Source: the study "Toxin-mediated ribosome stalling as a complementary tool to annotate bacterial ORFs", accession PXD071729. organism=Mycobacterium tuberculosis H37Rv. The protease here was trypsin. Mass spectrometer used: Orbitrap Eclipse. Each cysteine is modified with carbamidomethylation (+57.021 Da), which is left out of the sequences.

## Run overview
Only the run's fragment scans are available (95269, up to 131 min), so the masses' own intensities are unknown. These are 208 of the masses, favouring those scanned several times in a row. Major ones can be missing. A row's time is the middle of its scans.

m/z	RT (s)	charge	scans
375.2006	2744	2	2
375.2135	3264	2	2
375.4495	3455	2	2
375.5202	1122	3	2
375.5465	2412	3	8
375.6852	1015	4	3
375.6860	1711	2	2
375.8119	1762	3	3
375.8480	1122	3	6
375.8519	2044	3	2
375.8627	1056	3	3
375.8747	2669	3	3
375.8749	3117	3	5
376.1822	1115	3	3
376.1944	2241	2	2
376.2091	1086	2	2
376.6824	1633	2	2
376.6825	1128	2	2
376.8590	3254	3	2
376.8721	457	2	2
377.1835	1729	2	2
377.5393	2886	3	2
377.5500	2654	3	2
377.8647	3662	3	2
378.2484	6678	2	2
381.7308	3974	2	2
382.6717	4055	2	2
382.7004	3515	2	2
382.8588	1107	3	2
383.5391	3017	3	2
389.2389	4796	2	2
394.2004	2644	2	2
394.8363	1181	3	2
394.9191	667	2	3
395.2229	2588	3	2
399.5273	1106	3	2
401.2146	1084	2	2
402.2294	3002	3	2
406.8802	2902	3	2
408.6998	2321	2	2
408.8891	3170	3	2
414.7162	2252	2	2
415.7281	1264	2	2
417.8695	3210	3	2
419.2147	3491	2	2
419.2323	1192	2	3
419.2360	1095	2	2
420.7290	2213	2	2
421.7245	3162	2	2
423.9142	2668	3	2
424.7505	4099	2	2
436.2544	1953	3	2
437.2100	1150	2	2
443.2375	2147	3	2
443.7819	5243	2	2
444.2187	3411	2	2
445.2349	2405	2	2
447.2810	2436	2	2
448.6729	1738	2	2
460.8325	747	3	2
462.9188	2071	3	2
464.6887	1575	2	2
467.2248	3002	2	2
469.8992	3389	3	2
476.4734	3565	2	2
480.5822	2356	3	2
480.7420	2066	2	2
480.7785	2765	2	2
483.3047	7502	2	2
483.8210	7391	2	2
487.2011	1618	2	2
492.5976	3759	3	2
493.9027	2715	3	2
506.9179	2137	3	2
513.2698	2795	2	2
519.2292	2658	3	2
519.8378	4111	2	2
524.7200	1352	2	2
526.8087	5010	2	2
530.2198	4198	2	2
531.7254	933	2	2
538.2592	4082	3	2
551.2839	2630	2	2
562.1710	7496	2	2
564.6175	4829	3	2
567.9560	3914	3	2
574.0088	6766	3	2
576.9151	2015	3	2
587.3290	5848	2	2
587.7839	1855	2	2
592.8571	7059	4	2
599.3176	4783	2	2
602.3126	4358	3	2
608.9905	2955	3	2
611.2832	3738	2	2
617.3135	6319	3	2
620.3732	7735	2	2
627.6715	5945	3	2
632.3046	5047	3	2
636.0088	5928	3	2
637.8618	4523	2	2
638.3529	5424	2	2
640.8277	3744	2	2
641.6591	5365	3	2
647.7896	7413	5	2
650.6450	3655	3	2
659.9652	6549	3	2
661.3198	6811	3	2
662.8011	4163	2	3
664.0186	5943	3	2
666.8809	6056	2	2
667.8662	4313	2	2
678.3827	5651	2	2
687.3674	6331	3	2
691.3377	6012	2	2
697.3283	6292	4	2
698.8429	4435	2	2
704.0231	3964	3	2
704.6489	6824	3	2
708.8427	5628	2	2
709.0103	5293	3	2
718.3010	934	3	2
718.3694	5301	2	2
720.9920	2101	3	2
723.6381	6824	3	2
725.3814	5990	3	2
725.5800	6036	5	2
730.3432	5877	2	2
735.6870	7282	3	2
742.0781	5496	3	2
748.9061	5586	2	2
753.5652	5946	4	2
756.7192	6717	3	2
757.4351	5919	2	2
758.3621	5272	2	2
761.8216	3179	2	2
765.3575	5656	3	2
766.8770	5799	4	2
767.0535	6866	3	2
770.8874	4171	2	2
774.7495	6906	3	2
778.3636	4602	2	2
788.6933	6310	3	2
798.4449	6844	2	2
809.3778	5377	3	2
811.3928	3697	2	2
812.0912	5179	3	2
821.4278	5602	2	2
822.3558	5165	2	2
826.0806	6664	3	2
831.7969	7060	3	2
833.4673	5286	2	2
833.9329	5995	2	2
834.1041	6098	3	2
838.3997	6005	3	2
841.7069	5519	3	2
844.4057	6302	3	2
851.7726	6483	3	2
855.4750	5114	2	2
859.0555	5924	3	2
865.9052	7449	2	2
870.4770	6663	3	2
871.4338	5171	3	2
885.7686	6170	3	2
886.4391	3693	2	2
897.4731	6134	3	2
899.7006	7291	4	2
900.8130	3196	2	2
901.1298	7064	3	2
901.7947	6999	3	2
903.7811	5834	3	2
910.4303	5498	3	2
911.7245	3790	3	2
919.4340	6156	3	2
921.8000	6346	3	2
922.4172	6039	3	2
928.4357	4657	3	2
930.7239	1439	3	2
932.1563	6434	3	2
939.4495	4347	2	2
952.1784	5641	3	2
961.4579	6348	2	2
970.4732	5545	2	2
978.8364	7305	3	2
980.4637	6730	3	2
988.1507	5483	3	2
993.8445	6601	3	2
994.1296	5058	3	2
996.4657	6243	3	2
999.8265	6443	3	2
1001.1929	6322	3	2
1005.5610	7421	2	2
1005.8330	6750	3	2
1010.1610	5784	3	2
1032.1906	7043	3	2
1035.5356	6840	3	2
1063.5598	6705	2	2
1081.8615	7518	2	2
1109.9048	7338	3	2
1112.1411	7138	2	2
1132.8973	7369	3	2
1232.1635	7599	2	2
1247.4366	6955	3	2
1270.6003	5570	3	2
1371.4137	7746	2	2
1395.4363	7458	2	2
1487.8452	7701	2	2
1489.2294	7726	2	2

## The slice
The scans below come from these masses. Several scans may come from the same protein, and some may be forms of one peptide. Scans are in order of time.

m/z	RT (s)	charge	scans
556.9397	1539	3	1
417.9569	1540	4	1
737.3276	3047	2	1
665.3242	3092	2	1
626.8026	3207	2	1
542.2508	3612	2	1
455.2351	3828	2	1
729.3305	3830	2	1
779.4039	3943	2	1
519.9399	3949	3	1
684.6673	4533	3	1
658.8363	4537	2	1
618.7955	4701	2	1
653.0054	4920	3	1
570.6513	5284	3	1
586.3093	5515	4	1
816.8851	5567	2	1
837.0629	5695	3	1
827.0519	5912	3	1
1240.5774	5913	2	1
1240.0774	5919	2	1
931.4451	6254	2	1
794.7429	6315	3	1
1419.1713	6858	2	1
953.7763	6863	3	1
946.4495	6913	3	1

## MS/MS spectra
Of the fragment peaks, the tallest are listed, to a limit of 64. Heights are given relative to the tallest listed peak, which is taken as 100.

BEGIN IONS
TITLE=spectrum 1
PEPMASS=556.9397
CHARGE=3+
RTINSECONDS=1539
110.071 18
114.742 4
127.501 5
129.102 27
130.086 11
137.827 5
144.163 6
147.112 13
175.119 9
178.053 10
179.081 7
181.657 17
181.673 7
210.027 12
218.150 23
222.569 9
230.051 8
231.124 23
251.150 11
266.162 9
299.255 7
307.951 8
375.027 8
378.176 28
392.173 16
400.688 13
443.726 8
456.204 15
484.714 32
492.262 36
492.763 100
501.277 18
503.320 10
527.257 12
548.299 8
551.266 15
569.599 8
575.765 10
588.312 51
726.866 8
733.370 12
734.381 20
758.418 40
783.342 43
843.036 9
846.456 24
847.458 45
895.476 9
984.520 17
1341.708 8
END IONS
Interpreted peaks: H immonium (110.07) | y(1) (175.12) | b(7) 2+ (392.17) | b(8) 2+ (456.20) | b(9) 2+ (484.71) | y(5) (501.28) | precursor-NH3 3+ (551.27) | b(11)-H2O 2+ (575.77) | y(6) (588.31) | y(14) 2+ (726.87) | y(8) (758.42) | b(7) (783.34)
Leading candidate: SEDRTGHQGISGPATR, 90%
Protein: Cystathionine gamma-synthase (metB, P9WGB7)

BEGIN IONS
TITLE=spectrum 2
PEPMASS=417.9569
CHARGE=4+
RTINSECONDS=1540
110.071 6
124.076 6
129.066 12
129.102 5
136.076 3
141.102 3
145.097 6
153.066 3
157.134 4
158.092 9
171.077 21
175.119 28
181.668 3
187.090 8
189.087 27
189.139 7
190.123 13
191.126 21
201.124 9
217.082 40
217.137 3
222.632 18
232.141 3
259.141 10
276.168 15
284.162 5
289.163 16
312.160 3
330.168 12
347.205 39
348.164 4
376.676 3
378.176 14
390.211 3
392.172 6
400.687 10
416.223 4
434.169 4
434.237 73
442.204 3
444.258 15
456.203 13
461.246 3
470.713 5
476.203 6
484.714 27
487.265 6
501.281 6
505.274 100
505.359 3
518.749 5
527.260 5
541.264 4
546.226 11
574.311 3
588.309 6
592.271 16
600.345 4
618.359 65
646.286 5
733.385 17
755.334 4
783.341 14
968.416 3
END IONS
Same neutral mass as scan 1, at another charge and at about the same time. Shared peaks include that scan's b(7), b(7) 2+, b(8) 2+, b(9) 2+, y(1), y(5) and y(6).
Interpreted peaks: H immonium (110.07) | y(1)-NH3 (158.09) | y(1) (175.12) | a(2) (189.09) | b(2) (217.08) | y(4) 2+ (222.63) | y(2)-NH3 (259.14) | y(2) (276.17) | y(3) (347.21) | b(7) 2+ (392.17) | y(4) (444.26) | b(8) 2+ (456.20) | b(9)-NH3 2+ (476.20) | b(9) 2+ (484.71) | y(5) (501.28) | b(10) 2+ (541.26) | y(6) (588.31) | b(6) (646.29) | b(7) (783.34) | b(9) (968.42)
Leading candidate: SEDRTGHQGISGPATR, 99%
Protein: Cystathionine gamma-synthase (metB, P9WGB7)
Likely co-fragmented peptide: TDLAGTTR, charge 2, m/z 417.72; its peaks: b(3) (330.17) | y(4) (434.24) | y(5) (505.27) | y(6) (618.36) | y(7) (733.39)

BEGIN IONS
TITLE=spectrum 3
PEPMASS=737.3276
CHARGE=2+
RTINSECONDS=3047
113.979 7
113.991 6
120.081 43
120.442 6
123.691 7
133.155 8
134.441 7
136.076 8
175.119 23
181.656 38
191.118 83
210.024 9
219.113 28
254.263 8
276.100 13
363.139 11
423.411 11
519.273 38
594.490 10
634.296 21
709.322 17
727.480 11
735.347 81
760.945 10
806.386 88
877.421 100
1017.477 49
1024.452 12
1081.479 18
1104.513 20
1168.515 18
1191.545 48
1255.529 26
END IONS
Interpreted peaks: F immonium (120.08) | y(1) (175.12) | a(2) (191.12) | b(2) (219.11) | GM[Oxidation]A internal (276.10) | y(4) (519.27) | y(5) (634.30) | y(6) (735.35) | y(7) (806.39) | y(8) (877.42) | y(10)-CH4SO (1017.48) | y(9) (1024.45) | y(10) (1081.48) | y(11)-CH4SO (1104.51) | y(11) (1168.52) | y(12)-CH4SO (1191.55)
Leading candidate: AFSSGM[Oxidation]AATDCALR, 99%
Protein: Cystathionine gamma-synthase (metB, P9WGB7)

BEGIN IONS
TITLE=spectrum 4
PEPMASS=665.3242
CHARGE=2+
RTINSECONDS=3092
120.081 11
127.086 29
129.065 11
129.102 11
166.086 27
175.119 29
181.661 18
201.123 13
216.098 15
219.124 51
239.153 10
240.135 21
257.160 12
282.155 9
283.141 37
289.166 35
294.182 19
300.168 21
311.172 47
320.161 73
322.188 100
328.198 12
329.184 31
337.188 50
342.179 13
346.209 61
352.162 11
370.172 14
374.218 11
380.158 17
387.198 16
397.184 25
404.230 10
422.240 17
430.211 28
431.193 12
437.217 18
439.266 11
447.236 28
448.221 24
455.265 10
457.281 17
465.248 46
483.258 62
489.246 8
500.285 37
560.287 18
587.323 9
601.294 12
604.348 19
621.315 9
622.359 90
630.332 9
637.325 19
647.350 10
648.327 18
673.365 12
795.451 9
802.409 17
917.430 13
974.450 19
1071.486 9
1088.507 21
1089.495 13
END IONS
Interpreted peaks: b(2) (129.07) | y(1) (175.12) | y(6) 2+ (337.19) | y(3) (374.22) | y(4) (489.25) | y(5) (560.29) | y(11) 2+ (601.29) | y(6) (673.37) | y(7) (802.41) | y(8) (917.43) | y(9) (974.45) | y(10)-NH3 (1071.49) | y(10) (1088.51)
Leading candidate: AGINGDELADQAR, 99%
Protein: Quinolinate synthase (nadA, P9WJK1)

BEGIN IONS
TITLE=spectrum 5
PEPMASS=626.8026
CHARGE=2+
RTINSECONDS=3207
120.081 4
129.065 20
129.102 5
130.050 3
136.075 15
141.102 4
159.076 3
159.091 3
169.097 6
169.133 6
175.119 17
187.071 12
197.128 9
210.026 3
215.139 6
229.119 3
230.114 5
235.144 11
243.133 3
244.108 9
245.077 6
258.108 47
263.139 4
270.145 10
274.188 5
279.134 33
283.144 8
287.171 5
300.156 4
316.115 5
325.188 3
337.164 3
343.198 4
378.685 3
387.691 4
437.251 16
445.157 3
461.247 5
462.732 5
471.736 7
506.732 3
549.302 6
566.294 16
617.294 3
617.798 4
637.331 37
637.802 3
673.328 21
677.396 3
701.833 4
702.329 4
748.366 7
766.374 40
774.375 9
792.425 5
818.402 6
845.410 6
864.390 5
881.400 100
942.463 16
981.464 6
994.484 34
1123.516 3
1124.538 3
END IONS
Interpreted peaks: F immonium (120.08) | Y immonium (136.08) | y(1) (175.12) | a(2) (283.14) | y(7) 2+ (337.16) | y(8)-H2O 2+ (378.69) | y(8) 2+ (387.69) | y(5) (461.25) | y(10)-H2O 2+ (462.73) | y(10) 2+ (471.74) | precursor-H2O 2+ (617.80) | y(7) (673.33) | y(8) (774.38) | y(9) (845.41) | y(10) (942.46)
Leading candidate: YFPATPDSAAGR, 90%
Protein: Probable acyl-CoA thioesterase II TesB1 (tesB1, O06135)
Likely co-fragmented peptide: AGEIDEAEYVR, charge 2, m/z 626.30; its peaks: b(2) (129.07) | b(3) (258.11) | y(2) (274.19) | y(3) (437.25) | y(4) (566.29) | y(5) (637.33) | y(6) (766.37) | y(7) (881.40) | y(8) (994.48)

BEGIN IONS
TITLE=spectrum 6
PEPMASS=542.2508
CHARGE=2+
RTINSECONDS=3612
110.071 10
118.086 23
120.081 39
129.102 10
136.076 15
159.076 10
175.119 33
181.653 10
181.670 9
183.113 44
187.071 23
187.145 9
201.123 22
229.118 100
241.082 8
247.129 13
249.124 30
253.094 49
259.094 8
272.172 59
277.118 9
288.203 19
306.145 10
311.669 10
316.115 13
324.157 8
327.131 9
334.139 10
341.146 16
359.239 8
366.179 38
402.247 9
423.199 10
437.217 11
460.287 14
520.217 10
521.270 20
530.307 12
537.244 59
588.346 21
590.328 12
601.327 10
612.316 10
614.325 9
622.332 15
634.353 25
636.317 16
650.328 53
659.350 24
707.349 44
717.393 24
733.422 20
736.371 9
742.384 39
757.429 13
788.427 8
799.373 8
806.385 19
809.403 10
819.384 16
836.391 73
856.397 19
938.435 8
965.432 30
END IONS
Interpreted peaks: none made
Leading candidate: none found
Part of the spectrum fits: DHIGNIGEEV, charge 2, m/z 541.76; its peaks: y(1) (118.09) | y(2) (247.13) | b(2) (253.09) | b(3) (366.18) | b(4) (423.20) | b(5) (537.24) | b(6) (650.33) | b(7) (707.35) | b(8) (836.39) | b(9) (965.43)

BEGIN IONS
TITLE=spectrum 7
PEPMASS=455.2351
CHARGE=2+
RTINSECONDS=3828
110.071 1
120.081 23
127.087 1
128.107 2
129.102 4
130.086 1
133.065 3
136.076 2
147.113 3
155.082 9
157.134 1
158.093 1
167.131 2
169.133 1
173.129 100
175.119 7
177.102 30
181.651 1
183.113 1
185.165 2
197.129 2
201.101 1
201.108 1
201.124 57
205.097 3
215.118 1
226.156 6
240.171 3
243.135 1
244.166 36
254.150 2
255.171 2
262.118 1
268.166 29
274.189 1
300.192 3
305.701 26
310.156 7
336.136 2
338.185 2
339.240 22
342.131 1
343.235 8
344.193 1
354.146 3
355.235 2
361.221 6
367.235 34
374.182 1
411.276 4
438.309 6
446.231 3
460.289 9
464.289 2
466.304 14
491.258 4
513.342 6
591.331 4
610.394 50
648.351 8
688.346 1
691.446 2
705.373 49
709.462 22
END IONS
Interpreted peaks: F immonium (120.08) | y(1)-NH3 (158.09) | y(1) (175.12) | a(2) (177.10) | b(2) (205.10) | b(3) (262.12) | y(2) (274.19) | y(3)-NH3 (344.19) | y(3) (361.22) | precursor-H2O 2+ (446.23) | y(4) (460.29) | y(5) (591.33) | y(6) (648.35) | y(7)-NH3 (688.35) | y(7) (705.37)
Leading candidate: GFGGMVSVR, 99%
Protein: Cystathionine gamma-synthase (metB, P9WGB7)
Likely co-fragmented peptide: TVVPGIVPK, charge 2, m/z 455.29; its peaks: y(1) (147.11) | b(2) (201.12) | y(2) (244.17) | b(3) (300.19) | y(3) (343.24) | y(5) (513.34) | y(6) (610.39) | y(7) (709.46)

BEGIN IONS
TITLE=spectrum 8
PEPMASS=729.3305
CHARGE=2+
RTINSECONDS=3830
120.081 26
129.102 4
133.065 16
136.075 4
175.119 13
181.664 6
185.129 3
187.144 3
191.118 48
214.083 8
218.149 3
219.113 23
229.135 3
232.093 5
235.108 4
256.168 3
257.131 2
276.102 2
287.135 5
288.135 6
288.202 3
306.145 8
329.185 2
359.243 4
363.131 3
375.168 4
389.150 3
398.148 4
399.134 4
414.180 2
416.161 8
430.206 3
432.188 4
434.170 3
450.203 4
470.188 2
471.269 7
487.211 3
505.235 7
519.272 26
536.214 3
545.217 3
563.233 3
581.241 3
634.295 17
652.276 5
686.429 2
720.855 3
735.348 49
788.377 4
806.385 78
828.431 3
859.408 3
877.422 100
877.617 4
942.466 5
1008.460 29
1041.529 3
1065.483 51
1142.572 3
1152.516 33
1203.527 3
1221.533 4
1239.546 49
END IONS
Compared with scan 3, the neutral mass is about 15.99 Da lighter. Shared peaks include scan 3's b(2), y(1), y(4), y(5), y(6), y(7) and y(8). Shifted by that mass: scan 3's y(9) to 1008.46, y(10) to 1065.48, y(11) to 1152.52.
Interpreted peaks: F immonium (120.08) | y(1) (175.12) | AL internal (185.13) | a(2) (191.12) | SSG-H2O internal (214.08) | b(2) (219.11) | SSG internal (232.09) | FS internal (235.11) | SGM internal (276.10) | b(3)-H2O (288.14) | y(2) (288.20) | b(3) (306.15) | y(3) (359.24) | SSGM internal (363.13) | b(4)-H2O (375.17) | y(8)-H2O 2+ (430.21) | b(5)-H2O (432.19) | b(5) (450.20) | y(4) (519.27) | b(6)-H2O (563.23) | b(6) (581.24) | y(5) (634.30) | b(7) (652.28) | y(6) (735.35) | y(7)-H2O (788.38) | y(7) (806.39) | y(8)-H2O (859.41) | y(8) (877.42) | y(9) (1008.46) | y(10) (1065.48) | y(11) (1152.52) | y(12)-H2O (1221.53) | y(12) (1239.55)
Leading candidate: AFSSGMAATDCALR, 99%
Protein: Cystathionine gamma-synthase (metB, P9WGB7)

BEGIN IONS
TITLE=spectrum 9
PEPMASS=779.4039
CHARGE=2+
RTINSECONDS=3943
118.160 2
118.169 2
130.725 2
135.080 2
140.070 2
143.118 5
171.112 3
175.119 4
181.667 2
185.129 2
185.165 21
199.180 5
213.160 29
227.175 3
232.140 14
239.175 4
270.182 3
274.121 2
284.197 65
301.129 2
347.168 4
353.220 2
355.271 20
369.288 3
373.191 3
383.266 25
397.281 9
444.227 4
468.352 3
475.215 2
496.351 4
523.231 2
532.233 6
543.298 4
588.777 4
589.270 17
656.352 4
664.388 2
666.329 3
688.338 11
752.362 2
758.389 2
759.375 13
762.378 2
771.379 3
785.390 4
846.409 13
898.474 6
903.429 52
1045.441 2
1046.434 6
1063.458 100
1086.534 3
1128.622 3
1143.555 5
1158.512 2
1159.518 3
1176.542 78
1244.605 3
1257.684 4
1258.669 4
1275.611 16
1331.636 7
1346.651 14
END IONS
Interpreted peaks: y(1) (175.12) | a(2) (199.18) | b(2) (227.18) | y(6) (656.35) | y(7) (785.39) | y(8) (898.47) | y(10) (1086.53) | y(11) (1143.56) | y(12) (1244.61) | y(13) (1331.64)
Leading candidate: ILSTGGMLEAAHTTR, 90%
Protein: Quinolinate synthase (nadA, P9WJK1)
Likely co-fragmented peptide: VLAVICGSAVNQDGR, charge 2, m/z 779.90; its peaks: b(2) (213.16) | y(2) (232.14) | b(3) (284.20) | y(3) (347.17) | b(4) (383.27) | b(5) (496.35) | y(5) (589.27) | y(6) (688.34) | y(7) (759.38) | y(8) (846.41) | y(9) (903.43) | y(10) (1063.46) | y(11) (1176.54) | y(12) (1275.61) | y(13) (1346.65)

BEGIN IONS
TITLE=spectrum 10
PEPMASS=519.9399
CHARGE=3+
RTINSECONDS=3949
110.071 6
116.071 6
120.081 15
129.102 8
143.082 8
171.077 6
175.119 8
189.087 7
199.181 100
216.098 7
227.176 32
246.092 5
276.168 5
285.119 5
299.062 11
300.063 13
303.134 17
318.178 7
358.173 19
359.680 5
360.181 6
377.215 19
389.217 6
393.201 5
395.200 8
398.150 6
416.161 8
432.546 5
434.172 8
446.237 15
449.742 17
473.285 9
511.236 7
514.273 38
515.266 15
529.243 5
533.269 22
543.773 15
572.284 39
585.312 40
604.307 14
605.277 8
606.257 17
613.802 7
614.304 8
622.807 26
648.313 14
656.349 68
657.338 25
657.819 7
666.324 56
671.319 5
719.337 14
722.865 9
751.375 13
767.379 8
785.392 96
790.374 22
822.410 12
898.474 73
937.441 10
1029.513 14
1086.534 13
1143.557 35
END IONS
The same neutral mass as scan 9, in a different charge state and at about the same time. Shared peaks include scan 9's b(2), y(1), y(6), y(7), y(8), y(10) and y(11).
Interpreted peaks: H immonium (110.07) | AA internal (143.08) | ST-H2O internal (171.08) | y(1) (175.12) | ST internal (189.09) | a(2) (199.18) | TGG internal (216.10) | b(2) (227.18) | GGM internal (246.09) | y(2) (276.17) | y(3) (377.22) | y(7) 2+ (393.20) | y(8) 2+ (449.74) | y(4) (514.27) | y(9) 2+ (515.27) | y(10) 2+ (543.77) | y(11) 2+ (572.28) | y(5) (585.31) | y(12)-H2O 2+ (613.80) | y(12)-H2O 2+ M+1 (614.30) | y(12) 2+ (622.81) | y(6) (656.35) | y(13) 2+ (666.32) | y(14) 2+ (722.87) | y(7)-H2O (767.38) | y(7) (785.39) | y(8) (898.47) | y(9) (1029.51) | y(10) (1086.53) | y(11) (1143.56)
Leading candidate: ILSTGGMLEAAHTTR, 99%
Protein: Quinolinate synthase (nadA, P9WJK1)
Likely co-fragmented peptide: QEDLHLAFASGAGNK, charge 3, m/z 519.93; its peaks: y(3) (318.18) | y(4) (389.22) | y(5) (446.24) | y(6) (533.27) | y(7) (604.31) | y(8) (751.38) | y(9) (822.41)

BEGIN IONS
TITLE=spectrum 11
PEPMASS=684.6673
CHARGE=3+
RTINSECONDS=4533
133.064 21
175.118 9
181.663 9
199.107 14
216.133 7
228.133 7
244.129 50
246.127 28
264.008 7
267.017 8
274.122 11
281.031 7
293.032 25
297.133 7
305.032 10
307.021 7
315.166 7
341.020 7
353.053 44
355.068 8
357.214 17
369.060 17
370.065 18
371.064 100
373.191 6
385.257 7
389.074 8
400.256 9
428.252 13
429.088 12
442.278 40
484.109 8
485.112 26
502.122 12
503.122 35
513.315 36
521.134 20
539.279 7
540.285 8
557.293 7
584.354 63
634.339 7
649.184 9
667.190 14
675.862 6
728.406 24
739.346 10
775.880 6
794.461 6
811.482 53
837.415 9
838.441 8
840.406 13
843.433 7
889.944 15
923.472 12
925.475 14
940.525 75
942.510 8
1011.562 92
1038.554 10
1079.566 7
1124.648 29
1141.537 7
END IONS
Interpreted peaks: y(1) (175.12) | a(2) (246.13) | b(2) (274.12) | b(3) (373.19) | y(11) 2+ (540.29) | y(8) (728.41) | y(16) 2+ (775.88) | y(17) 2+ (840.41) | y(9) (843.43) | y(18) 2+ (889.94) | y(10)-NH3 (925.48) | y(10) (942.51) | y(11) (1079.57)
Leading candidate: CLVEGADEVHVDPGIAASGR, 90%
Protein: Quinolinate synthase (nadA, P9WJK1)
Likely co-fragmented peptide: SGVLAEQVAAGPLR, charge 2, m/z 684.39; its peaks: b(3) (244.13) | b(4) (357.21) | y(3) (385.26) | b(5) (428.25) | y(4) (442.28) | y(5) (513.32) | b(6) (557.29) | y(6) (584.35) | y(8) (811.48) | y(9) (940.53) | y(10) (1011.56) | y(11) (1124.65)

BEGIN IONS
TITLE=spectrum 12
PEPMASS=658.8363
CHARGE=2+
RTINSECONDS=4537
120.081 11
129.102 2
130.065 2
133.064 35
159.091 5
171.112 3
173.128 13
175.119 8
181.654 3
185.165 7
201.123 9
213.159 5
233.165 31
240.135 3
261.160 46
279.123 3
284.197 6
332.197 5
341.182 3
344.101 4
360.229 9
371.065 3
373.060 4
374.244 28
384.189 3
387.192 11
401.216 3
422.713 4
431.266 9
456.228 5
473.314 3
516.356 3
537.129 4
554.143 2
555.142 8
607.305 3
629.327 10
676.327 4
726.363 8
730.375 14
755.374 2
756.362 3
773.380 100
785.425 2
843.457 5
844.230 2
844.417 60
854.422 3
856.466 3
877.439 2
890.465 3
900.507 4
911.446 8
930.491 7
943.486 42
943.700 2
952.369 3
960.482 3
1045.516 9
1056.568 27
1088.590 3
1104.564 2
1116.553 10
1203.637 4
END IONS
Interpreted peaks: a(2) (173.13) | y(1) (175.12) | b(2) (201.12) | b(4) (387.19) | y(5) (629.33) | y(6) (730.38) | y(7) (843.46) | y(8) (930.49) | y(9) (1045.52) | y(10) (1116.55)
Leading candidate: SLADSITPDELR, 85%
Protein: Quinolinate synthase (nadA, P9WJK1)

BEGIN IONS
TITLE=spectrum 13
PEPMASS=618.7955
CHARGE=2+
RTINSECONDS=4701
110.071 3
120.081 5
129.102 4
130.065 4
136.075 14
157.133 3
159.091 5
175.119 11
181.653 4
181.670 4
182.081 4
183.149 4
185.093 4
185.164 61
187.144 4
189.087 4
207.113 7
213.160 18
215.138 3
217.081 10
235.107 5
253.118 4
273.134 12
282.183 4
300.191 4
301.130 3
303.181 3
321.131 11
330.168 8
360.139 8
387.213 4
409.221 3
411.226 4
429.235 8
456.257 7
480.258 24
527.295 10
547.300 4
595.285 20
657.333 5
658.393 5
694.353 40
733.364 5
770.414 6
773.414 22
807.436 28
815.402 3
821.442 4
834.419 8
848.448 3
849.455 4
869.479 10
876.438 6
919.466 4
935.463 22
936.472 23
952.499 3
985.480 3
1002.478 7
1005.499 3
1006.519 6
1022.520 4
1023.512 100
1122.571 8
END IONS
Interpreted peaks: Y immonium (136.08) | W immonium (159.09) | y(1) (175.12) | a(2) (207.11) | b(2) (235.11) | y(5)-NH3 2+ (330.17) | y(6) 2+ (387.21) | y(6) (773.41) | y(8) (1002.48)
Leading candidate: YANDPAWIMR, 85%
Protein: Probable acyl-CoA thioesterase II TesB1 (tesB1, O06135)
Likely co-fragmented peptide: LVSEIVDAYAR, charge 2, m/z 618.34; its peaks: b(2) (213.16) | b(3) (300.19) | y(3) (409.22) | b(4) (429.24) | y(4) (480.26) | y(5) (595.29) | y(6) (694.35) | y(7) (807.44) | y(8) (936.47) | y(9) (1023.51) | y(10) (1122.57)

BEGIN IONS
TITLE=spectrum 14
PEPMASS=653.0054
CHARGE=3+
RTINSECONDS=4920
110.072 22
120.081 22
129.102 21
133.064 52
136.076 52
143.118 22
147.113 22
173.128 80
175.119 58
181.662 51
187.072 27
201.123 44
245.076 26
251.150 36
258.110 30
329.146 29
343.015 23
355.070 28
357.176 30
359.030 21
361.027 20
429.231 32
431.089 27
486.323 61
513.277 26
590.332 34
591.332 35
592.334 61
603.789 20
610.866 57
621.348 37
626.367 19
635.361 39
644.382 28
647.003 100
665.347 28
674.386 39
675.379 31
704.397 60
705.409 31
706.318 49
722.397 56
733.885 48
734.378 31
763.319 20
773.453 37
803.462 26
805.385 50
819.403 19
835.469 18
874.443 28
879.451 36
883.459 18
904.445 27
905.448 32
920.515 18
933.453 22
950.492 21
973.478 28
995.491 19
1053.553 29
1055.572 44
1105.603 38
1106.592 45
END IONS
Interpreted peaks: H immonium (110.07) | y(1)-H2O (129.10) | Y immonium (136.08) | y(1) (147.11) | b(2) (245.08) | precursor-H2O 3+ (647.00) | y(7) (704.40) | b(7) (706.32) | y(8) (803.46) | b(8) (805.39) | b(9) (904.45) | b(10)-H2O (973.48) | y(10) (1053.55)
Leading candidate: DEHPGAVVVSYVNTTAAVK, 90%
Protein: Quinolinate synthase (nadA, P9WJK1)

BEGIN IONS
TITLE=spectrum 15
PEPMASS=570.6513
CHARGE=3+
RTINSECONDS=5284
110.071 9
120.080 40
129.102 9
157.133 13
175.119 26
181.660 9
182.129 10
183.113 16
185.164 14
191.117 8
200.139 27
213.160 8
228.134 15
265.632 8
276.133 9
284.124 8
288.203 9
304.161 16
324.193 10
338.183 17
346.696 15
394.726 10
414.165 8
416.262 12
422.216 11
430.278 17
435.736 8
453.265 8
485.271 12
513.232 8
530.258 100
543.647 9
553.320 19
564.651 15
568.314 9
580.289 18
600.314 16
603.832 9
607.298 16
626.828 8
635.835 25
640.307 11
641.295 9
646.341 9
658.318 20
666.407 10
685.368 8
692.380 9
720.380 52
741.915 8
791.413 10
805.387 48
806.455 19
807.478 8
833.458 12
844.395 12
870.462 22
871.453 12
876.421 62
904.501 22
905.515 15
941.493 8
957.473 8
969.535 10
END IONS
Interpreted peaks: H immonium (110.07) | y(1) (175.12) | a(2) (200.14) | b(2) (228.13) | y(2) (288.20) | b(3)-NH3 (324.19) | y(3) (416.26) | y(7) 2+ (435.74) | y(8) 2+ (485.27) | y(4) (553.32) | precursor-H2O 3+ (564.65) | y(10)-CH4SO 2+ (568.31) | y(10) 2+ (600.31) | y(11)-CH4SO 2+ (603.83) | y(11)-H2O 2+ (626.83) | y(11) 2+ (635.84) | y(5) (666.41) | y(12) 2+ (685.37) | y(13) 2+ (741.92) | y(7) (870.46) | y(8) (969.54)
Leading candidate: QVLVATEVGM[Oxidation]LHQLR, 99%
Protein: Quinolinate synthase (nadA, P9WJK1)

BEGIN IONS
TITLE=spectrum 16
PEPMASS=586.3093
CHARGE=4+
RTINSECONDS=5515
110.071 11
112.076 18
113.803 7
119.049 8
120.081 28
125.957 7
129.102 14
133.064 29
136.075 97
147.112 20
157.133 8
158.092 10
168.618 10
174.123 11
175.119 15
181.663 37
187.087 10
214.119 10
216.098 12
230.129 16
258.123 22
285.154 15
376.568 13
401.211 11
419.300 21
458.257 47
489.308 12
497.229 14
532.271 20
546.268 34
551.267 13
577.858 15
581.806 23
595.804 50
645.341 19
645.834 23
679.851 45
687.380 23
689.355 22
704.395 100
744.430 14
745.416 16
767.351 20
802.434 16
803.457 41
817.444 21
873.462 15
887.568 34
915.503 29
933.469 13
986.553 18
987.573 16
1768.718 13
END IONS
Against scan 14, this peptide measures about 385.21 Da heavier. Recurring here: scan 14's y(1), y(7) and y(8).
Interpreted peaks: H immonium (110.07) | y(1)-H2O (129.10) | Y immonium (136.08) | y(1) (147.11) | VN internal (214.12) | NT internal (216.10) | a(2) (230.13) | b(2) (258.12) | y(5) (489.31) | b(10) 2+ (546.27) | precursor-H2O 4+ (581.81) | b(11) 2+ (595.80) | b(12) 2+ (645.34) | b(13)-H2O 2+ (679.85) | y(7)-NH3 (687.38) | y(7) (704.40) | b(6) (767.35) | y(8) (803.46)
Leading candidate: AWKDEHPGAVVVSYVNTTAAVK, 90%
Protein: Quinolinate synthase (nadA, P9WJK1)

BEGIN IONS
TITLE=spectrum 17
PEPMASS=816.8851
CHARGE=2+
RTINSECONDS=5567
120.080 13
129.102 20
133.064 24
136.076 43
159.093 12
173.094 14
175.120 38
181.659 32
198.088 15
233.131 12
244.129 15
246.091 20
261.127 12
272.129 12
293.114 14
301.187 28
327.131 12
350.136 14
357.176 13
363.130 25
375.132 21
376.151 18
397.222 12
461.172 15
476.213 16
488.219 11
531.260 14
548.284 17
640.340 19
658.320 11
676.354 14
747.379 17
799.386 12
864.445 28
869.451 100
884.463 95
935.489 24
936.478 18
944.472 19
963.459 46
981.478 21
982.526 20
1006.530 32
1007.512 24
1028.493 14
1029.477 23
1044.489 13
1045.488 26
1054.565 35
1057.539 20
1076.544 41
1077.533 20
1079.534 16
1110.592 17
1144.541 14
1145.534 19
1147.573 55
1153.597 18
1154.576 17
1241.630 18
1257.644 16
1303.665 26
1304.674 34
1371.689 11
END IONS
Interpreted peaks: F immonium (120.08) | y(1)-H2O (129.10) | Y immonium (136.08) | b(3) (350.14) | b(4)-H2O (461.17) | y(8) (864.45) | y(9) (935.49) | y(10) (1006.53) | y(11) (1153.60)
Leading candidate: EGYEFAAASMSVIEK picked at isotope +1, 70%
Protein: Immunity factor for TNT (Rv3902c, O05443), if the peptide is right

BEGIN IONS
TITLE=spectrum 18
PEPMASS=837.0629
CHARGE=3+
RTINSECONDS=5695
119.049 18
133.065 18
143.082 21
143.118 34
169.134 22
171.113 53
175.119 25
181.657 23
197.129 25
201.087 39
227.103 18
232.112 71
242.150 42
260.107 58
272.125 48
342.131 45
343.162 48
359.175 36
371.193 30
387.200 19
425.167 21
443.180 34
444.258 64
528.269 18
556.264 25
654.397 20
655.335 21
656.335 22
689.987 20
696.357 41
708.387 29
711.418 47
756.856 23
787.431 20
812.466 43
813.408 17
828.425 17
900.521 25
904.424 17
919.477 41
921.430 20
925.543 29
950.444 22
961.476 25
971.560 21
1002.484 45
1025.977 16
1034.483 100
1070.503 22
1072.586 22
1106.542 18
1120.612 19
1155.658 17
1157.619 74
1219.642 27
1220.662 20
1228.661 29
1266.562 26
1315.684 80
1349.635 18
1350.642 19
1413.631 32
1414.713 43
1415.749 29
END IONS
Interpreted peaks: a(2) (143.12) | b(2) (171.11) | b(3) (242.15) | AAE internal (272.13) | PED internal (342.13) | AAEA internal (343.16) | b(4) (371.19) | PEDT internal (443.18) | PEDTI internal (556.26) | PEDTIV internal (655.34) | y(13) 2+ (756.86) | y(16) 2+ (921.43) | y(8) (950.44) | y(18)-CH4SO 2+ (1002.48) | y(18)-NH3 2+ (1025.98) | y(18) 2+ (1034.48) | y(10) (1106.54) | y(11) (1266.56) | y(12)-CH4SO (1349.64) | y(12)-CH4SO M+1 (1350.64) | y(12) (1413.63)
Leading candidate: VAAEAPEDTIVFCGVHFM[Oxidation]AETAK, 99%
Protein: Quinolinate synthase (nadA, P9WJK1)

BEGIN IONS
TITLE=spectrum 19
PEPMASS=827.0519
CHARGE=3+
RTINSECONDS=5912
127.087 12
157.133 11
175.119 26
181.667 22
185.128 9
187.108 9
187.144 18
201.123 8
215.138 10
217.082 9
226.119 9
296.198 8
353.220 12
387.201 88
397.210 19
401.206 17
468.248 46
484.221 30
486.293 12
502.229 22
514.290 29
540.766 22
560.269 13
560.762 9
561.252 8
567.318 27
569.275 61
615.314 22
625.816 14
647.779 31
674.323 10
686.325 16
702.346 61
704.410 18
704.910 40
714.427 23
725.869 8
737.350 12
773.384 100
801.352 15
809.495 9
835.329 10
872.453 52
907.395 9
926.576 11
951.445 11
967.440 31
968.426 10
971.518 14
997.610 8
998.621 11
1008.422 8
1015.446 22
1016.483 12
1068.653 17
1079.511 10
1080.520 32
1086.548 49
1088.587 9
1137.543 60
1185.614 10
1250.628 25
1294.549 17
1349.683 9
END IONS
Interpreted peaks: a(2) (157.13) | y(1) (175.12) | b(2) (185.13) | LT-CO internal (187.14) | SI internal (201.12) | LT internal (215.14) | TD internal (217.08) | y(3) (387.20) | b(4) (401.21) | y(4)-H2O (484.22) | a(5) (486.29) | y(4) (502.23) | b(5) (514.29) | y(5) (615.31) | b(6) (674.32) | y(6) (702.35) | y(7) (773.38) | y(8) (872.45) | y(9) (971.52) | y(10) (1086.55) | y(11) (1185.61) | b(12) (1294.55)
Leading candidate: ALTDICCTSSNAVDVVASIDPDR, 99%
Protein: Quinolinate synthase (nadA, P9WJK1)
Likely co-fragmented peptide: HPM[Oxidation]LAASNELGLVTLA, charge 2, m/z 826.94; its peaks: b(9) (967.44) | b(10) (1080.52) | b(11) (1137.54) | b(12) (1250.63)

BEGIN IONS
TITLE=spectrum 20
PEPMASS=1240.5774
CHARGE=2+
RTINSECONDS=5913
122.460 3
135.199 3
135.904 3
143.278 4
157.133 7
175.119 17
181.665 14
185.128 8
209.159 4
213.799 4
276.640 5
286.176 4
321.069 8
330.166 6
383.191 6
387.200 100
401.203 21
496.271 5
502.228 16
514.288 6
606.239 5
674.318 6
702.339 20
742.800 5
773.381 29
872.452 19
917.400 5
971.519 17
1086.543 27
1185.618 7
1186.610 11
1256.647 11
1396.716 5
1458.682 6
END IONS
Interpreted peaks: a(2) (157.13) | y(1) (175.12) | b(2) (185.13) | b(3) (286.18) | CC internal (321.07) | LTD internal (330.17) | b(4)-H2O (383.19) | y(3) (387.20) | b(4) (401.20) | b(5)-H2O (496.27) | y(4) (502.23) | b(5) (514.29) | b(6) (674.32) | y(6) (702.34) | y(7) (773.38) | y(8) (872.45) | y(9) (971.52) | y(10) (1086.54) | y(11) (1185.62) | y(12) (1256.65)
Leading candidate: ALTDICCTSSNAVDVVASIDPDR picked at isotope +1, 99%
Protein: Quinolinate synthase (nadA, P9WJK1)

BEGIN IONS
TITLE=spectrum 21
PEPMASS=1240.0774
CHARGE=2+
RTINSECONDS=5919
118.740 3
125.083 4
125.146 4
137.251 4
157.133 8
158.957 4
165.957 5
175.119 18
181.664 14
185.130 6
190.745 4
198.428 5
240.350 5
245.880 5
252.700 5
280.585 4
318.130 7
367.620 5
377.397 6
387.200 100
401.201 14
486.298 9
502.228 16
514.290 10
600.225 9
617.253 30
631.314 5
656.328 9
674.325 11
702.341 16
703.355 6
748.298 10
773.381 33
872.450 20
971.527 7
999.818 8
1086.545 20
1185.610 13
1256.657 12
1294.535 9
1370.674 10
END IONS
The same neutral mass as scan 19, in a different charge state and at about the same time. Recurring here: that scan's y(3), y(4), y(6), y(7), y(8), y(9), y(10) and y(11).
Interpreted peaks: a(2) (157.13) | y(1) (175.12) | b(2) (185.13) | y(3) (387.20) | b(4) (401.20) | y(4) (502.23) | b(5) (514.29) | b(6) (674.33) | y(6) (702.34) | y(7) (773.38) | y(8) (872.45) | y(9) (971.53) | y(10) (1086.55) | y(11) (1185.61) | y(12) (1256.66) | b(12) (1294.54) | y(13) (1370.67)
Leading candidate: ALTDICCTSSNAVDVVASIDPDR, 99%
Protein: Quinolinate synthase (nadA, P9WJK1)

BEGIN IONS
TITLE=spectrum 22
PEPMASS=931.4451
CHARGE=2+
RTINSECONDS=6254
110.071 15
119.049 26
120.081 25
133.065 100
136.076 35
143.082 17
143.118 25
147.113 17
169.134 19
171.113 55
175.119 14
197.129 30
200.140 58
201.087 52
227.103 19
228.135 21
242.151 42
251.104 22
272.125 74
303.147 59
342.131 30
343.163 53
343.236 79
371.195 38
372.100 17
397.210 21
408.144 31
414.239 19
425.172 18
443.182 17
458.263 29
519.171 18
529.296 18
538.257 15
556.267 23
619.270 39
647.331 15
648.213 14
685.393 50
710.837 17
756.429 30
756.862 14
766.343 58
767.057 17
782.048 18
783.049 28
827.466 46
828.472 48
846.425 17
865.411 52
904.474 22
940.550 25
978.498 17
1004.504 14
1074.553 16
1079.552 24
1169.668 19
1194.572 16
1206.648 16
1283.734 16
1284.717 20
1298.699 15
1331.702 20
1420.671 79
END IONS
Compared with scan 18, this peptide measures about 647.29 Da lighter. Recurring here: scan 18's b(2), b(3) and b(4). Moved by the same mass, divided by the ion's charge: that scan's y(8) to 303.15 (y(2) here), y(11) to 619.27 (y(5) here), y(12) to 766.34 (y(6) here), y(18) 2+ to 710.84 (y(12) 2+ here).
Interpreted peaks: H immonium (110.07) | F immonium (120.08) | a(2) (143.12) | b(2) (171.11) | b(3) (242.15) | AAE internal (272.13) | y(2) (303.15) | PED internal (342.13) | AAEA internal (343.16) | b(4) (371.20) | PEDT internal (443.18) | PEDTI internal (556.27) | y(5) (619.27) | y(12) 2+ (710.84) | y(6) (766.34) | y(7) (865.41) | y(8) (978.50) | y(9) (1079.55) | y(10) (1194.57) | y(12) (1420.67)
Leading candidate: VAAEAPEDTIVFCGVHF, 99%
Protein: Quinolinate synthase (nadA, P9WJK1)

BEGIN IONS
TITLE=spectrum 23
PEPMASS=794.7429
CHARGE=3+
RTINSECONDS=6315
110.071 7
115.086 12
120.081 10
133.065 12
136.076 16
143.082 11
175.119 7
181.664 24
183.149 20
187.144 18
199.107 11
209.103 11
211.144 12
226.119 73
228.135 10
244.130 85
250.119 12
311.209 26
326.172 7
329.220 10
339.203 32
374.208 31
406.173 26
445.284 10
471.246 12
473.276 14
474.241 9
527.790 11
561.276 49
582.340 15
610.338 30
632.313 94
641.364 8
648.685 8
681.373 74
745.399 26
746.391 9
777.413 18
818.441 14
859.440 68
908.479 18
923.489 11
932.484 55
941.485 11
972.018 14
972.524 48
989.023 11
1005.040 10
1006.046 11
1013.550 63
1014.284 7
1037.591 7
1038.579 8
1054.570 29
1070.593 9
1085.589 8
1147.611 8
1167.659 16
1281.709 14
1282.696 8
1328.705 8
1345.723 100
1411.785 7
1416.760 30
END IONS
Interpreted peaks: H immonium (110.07) | Y immonium (136.08) | y(1) (175.12) | a(2) (250.12) | b(3) (406.17) | y(10) 2+ (527.79) | y(8) (818.44) | y(18)-H2O 2+ (923.49) | y(18) 2+ (932.48) | y(19) 2+ (989.02) | y(10) (1054.57)
Leading candidate: NYQLPAIQDVADHVGDSLALSR, 60%
Protein: Quinolinate synthase (nadA, P9WJK1), if the peptide is right

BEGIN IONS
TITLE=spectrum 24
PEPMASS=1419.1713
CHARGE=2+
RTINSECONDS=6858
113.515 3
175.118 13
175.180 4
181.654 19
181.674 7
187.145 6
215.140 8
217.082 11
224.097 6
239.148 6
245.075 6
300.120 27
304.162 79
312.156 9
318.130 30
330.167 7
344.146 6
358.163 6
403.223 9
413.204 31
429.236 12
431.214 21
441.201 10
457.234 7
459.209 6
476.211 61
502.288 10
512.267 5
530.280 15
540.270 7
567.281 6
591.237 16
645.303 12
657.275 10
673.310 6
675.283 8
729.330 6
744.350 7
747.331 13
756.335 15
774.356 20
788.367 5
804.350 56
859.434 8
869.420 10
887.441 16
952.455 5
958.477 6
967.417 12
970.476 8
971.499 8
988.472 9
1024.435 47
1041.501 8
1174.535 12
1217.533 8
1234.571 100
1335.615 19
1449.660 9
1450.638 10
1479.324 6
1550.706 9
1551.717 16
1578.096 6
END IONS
Interpreted peaks: y(1) (175.12) | TL-CO internal (187.15) | TL internal (215.14) | b(2) (217.08) | DE internal (245.08) | b(3)-H2O (300.12) | y(2) (304.16) | DTL-H2O internal (312.16) | b(3) (318.13) | DTL internal (330.17) | VDE internal (344.15) | DEL internal (358.16) | b(4)-H2O (413.20) | DTLV internal (429.24) | b(4) (431.21) | DELT internal (459.21) | y(4) (476.21) | a(5) (502.29) | b(5)-H2O (512.27) | b(5) (530.28) | y(5) (591.24) | b(6) (645.30) | y(7) (747.33) | b(7)-H2O (756.34) | b(7) (774.36) | y(8) (804.35) | b(8)-H2O (869.42) | b(8) (887.44) | y(9) (967.42) | b(9)-H2O (970.48) | b(9) (988.47) | y(10) (1024.44) | b(10)-H2O (1041.50) | b(11) (1174.54) | y(12)-NH3 (1217.53) | y(12) (1234.57) | y(13) (1335.62) | y(14) (1449.66) | y(15) (1550.71) | y(15) M+1 (1551.72)
Leading candidate: TDTLVDELTADITNTPLGYGGVDGDER, 99%
Protein: Quinolinate synthase (nadA, P9WJK1)

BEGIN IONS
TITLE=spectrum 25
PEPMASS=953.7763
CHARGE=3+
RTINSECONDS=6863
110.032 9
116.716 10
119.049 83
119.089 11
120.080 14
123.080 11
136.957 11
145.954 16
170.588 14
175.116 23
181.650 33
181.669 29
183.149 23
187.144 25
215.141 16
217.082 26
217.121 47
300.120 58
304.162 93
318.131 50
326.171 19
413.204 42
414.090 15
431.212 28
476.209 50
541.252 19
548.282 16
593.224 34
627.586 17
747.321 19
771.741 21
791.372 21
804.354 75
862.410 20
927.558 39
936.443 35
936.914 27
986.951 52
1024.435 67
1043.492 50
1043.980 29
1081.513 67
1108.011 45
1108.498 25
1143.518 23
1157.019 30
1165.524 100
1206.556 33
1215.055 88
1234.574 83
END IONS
Compared with scan 24, the neutral mass is about 21.98 Da heavier. Shared peaks include that scan's b(4), y(1), y(2), y(4), y(7), y(8), y(10) and y(12).
Interpreted peaks: y(1) (175.12) | TL-CO internal (187.14) | TL internal (215.14) | b(2) (217.08) | b(3)-H2O (300.12) | y(2) (304.16) | b(3) (318.13) | b(4)-H2O (413.20) | b(4) (431.21) | y(4) (476.21) | y(7) (747.32) | y(8) (804.35) | y(19) 2+ (986.95) | y(10) (1024.44) | y(20) 2+ (1043.49) | y(21) 2+ (1108.01) | y(22)-NH3 2+ (1157.02) | y(22) 2+ (1165.52) | y(23)-NH3 2+ (1206.56) | y(23) 2+ (1215.06) | y(12) (1234.57)
Leading candidate: TDTLVDELTADITNTPLGYGGVDGDER with a sodium ion in place of a proton (+21.982 Da) (unlocalised), 90%
Protein: Quinolinate synthase (nadA, P9WJK1)

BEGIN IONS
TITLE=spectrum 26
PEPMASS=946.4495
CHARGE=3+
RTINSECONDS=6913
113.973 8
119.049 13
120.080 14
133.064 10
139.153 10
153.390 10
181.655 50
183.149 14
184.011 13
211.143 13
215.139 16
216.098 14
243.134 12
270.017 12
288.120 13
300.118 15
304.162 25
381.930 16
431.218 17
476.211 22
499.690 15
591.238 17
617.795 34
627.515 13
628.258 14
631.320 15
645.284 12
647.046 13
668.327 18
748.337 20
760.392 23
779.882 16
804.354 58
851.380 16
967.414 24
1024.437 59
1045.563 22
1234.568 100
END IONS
The same neutral mass as scan 24, at another charge. Shared peaks include that scan's b(4), y(2), y(4), y(5), y(8), y(9), y(10) and y(12).
Interpreted peaks: PL-CO internal (183.15) | PL internal (211.14) | TL internal (215.14) | TN internal (216.10) | EL internal (243.13) | TAD internal (288.12) | b(3)-H2O (300.12) | y(2) (304.16) | b(4) (431.22) | y(4) (476.21) | y(5) (591.24) | y(12) 2+ (617.80) | y(8) (804.35) | y(9) (967.41) | y(10) (1024.44) | y(12) (1234.57)
Leading candidate: TDTLVDELTADITNTPLGYGGVDGDER, 90%
Protein: Quinolinate synthase (nadA, P9WJK1)

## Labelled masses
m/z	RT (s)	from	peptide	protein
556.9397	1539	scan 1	SEDRTGHQGISGPATR	metB
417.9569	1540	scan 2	SEDRTGHQGISGPATR	metB
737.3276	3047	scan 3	AFSSGM[Oxidation]AATDCALR	metB
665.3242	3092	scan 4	AGINGDELADQAR	nadA
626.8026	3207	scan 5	YFPATPDSAAGR	tesB1
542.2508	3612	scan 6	unlabelled	-
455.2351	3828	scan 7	GFGGMVSVR	metB
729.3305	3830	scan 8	AFSSGMAATDCALR	metB
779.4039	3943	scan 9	ILSTGGMLEAAHTTR	nadA
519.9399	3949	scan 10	ILSTGGMLEAAHTTR	nadA
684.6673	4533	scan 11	CLVEGADEVHVDPGIAASGR	nadA
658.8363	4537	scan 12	SLADSITPDELR	nadA
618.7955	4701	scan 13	YANDPAWIMR	tesB1
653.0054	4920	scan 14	DEHPGAVVVSYVNTTAAVK	nadA
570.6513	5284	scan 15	QVLVATEVGM[Oxidation]LHQLR	nadA
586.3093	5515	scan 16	AWKDEHPGAVVVSYVNTTAAVK	nadA
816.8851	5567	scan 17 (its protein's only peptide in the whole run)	EGYEFAAASMSVIEK picked at isotope +1 (uncertain)	Rv3902c, if the peptide is right (rests on one peptide)
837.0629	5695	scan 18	VAAEAPEDTIVFCGVHFM[Oxidation]AETAK	nadA
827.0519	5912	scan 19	ALTDICCTSSNAVDVVASIDPDR	nadA
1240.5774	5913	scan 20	ALTDICCTSSNAVDVVASIDPDR picked at isotope +1	nadA
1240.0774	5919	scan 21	ALTDICCTSSNAVDVVASIDPDR	nadA
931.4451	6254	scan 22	VAAEAPEDTIVFCGVHF	nadA
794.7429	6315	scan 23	NYQLPAIQDVADHVGDSLALSR (uncertain)	nadA, if the peptide is right
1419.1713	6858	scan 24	TDTLVDELTADITNTPLGYGGVDGDER	nadA
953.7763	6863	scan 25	TDTLVDELTADITNTPLGYGGVDGDER with a sodium ion in place of a proton (+21.982 Da); the site is not settled	nadA
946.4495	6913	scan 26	TDTLVDELTADITNTPLGYGGVDGDER	nadA

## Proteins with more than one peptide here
- Scans 1, 2, 3, 7 and 8: 3 peptides of Cystathionine gamma-synthase (metB, P9WGB7). These scans cover residues 2-17, 82-95 and 305-313 of its 388 residues.
- Scans 4, 9, 10, 11, 12, 14, 15, 16, 18, 19, 20, 21, 22, 24, 25 and 26: 11 peptides of Quinolinate synthase (nadA, P9WJK1). These scans cover residues 7-33, 75-97, 115-171, 205-217, 252-266, 269-283 and 314-333 of its 349 residues. Scan 23 may belong here too.
- Scans 5 and 13: 2 peptides of Probable acyl-CoA thioesterase II TesB1 (tesB1, O06135). These scans cover residues 164-173 and 288-299 of its 300 residues.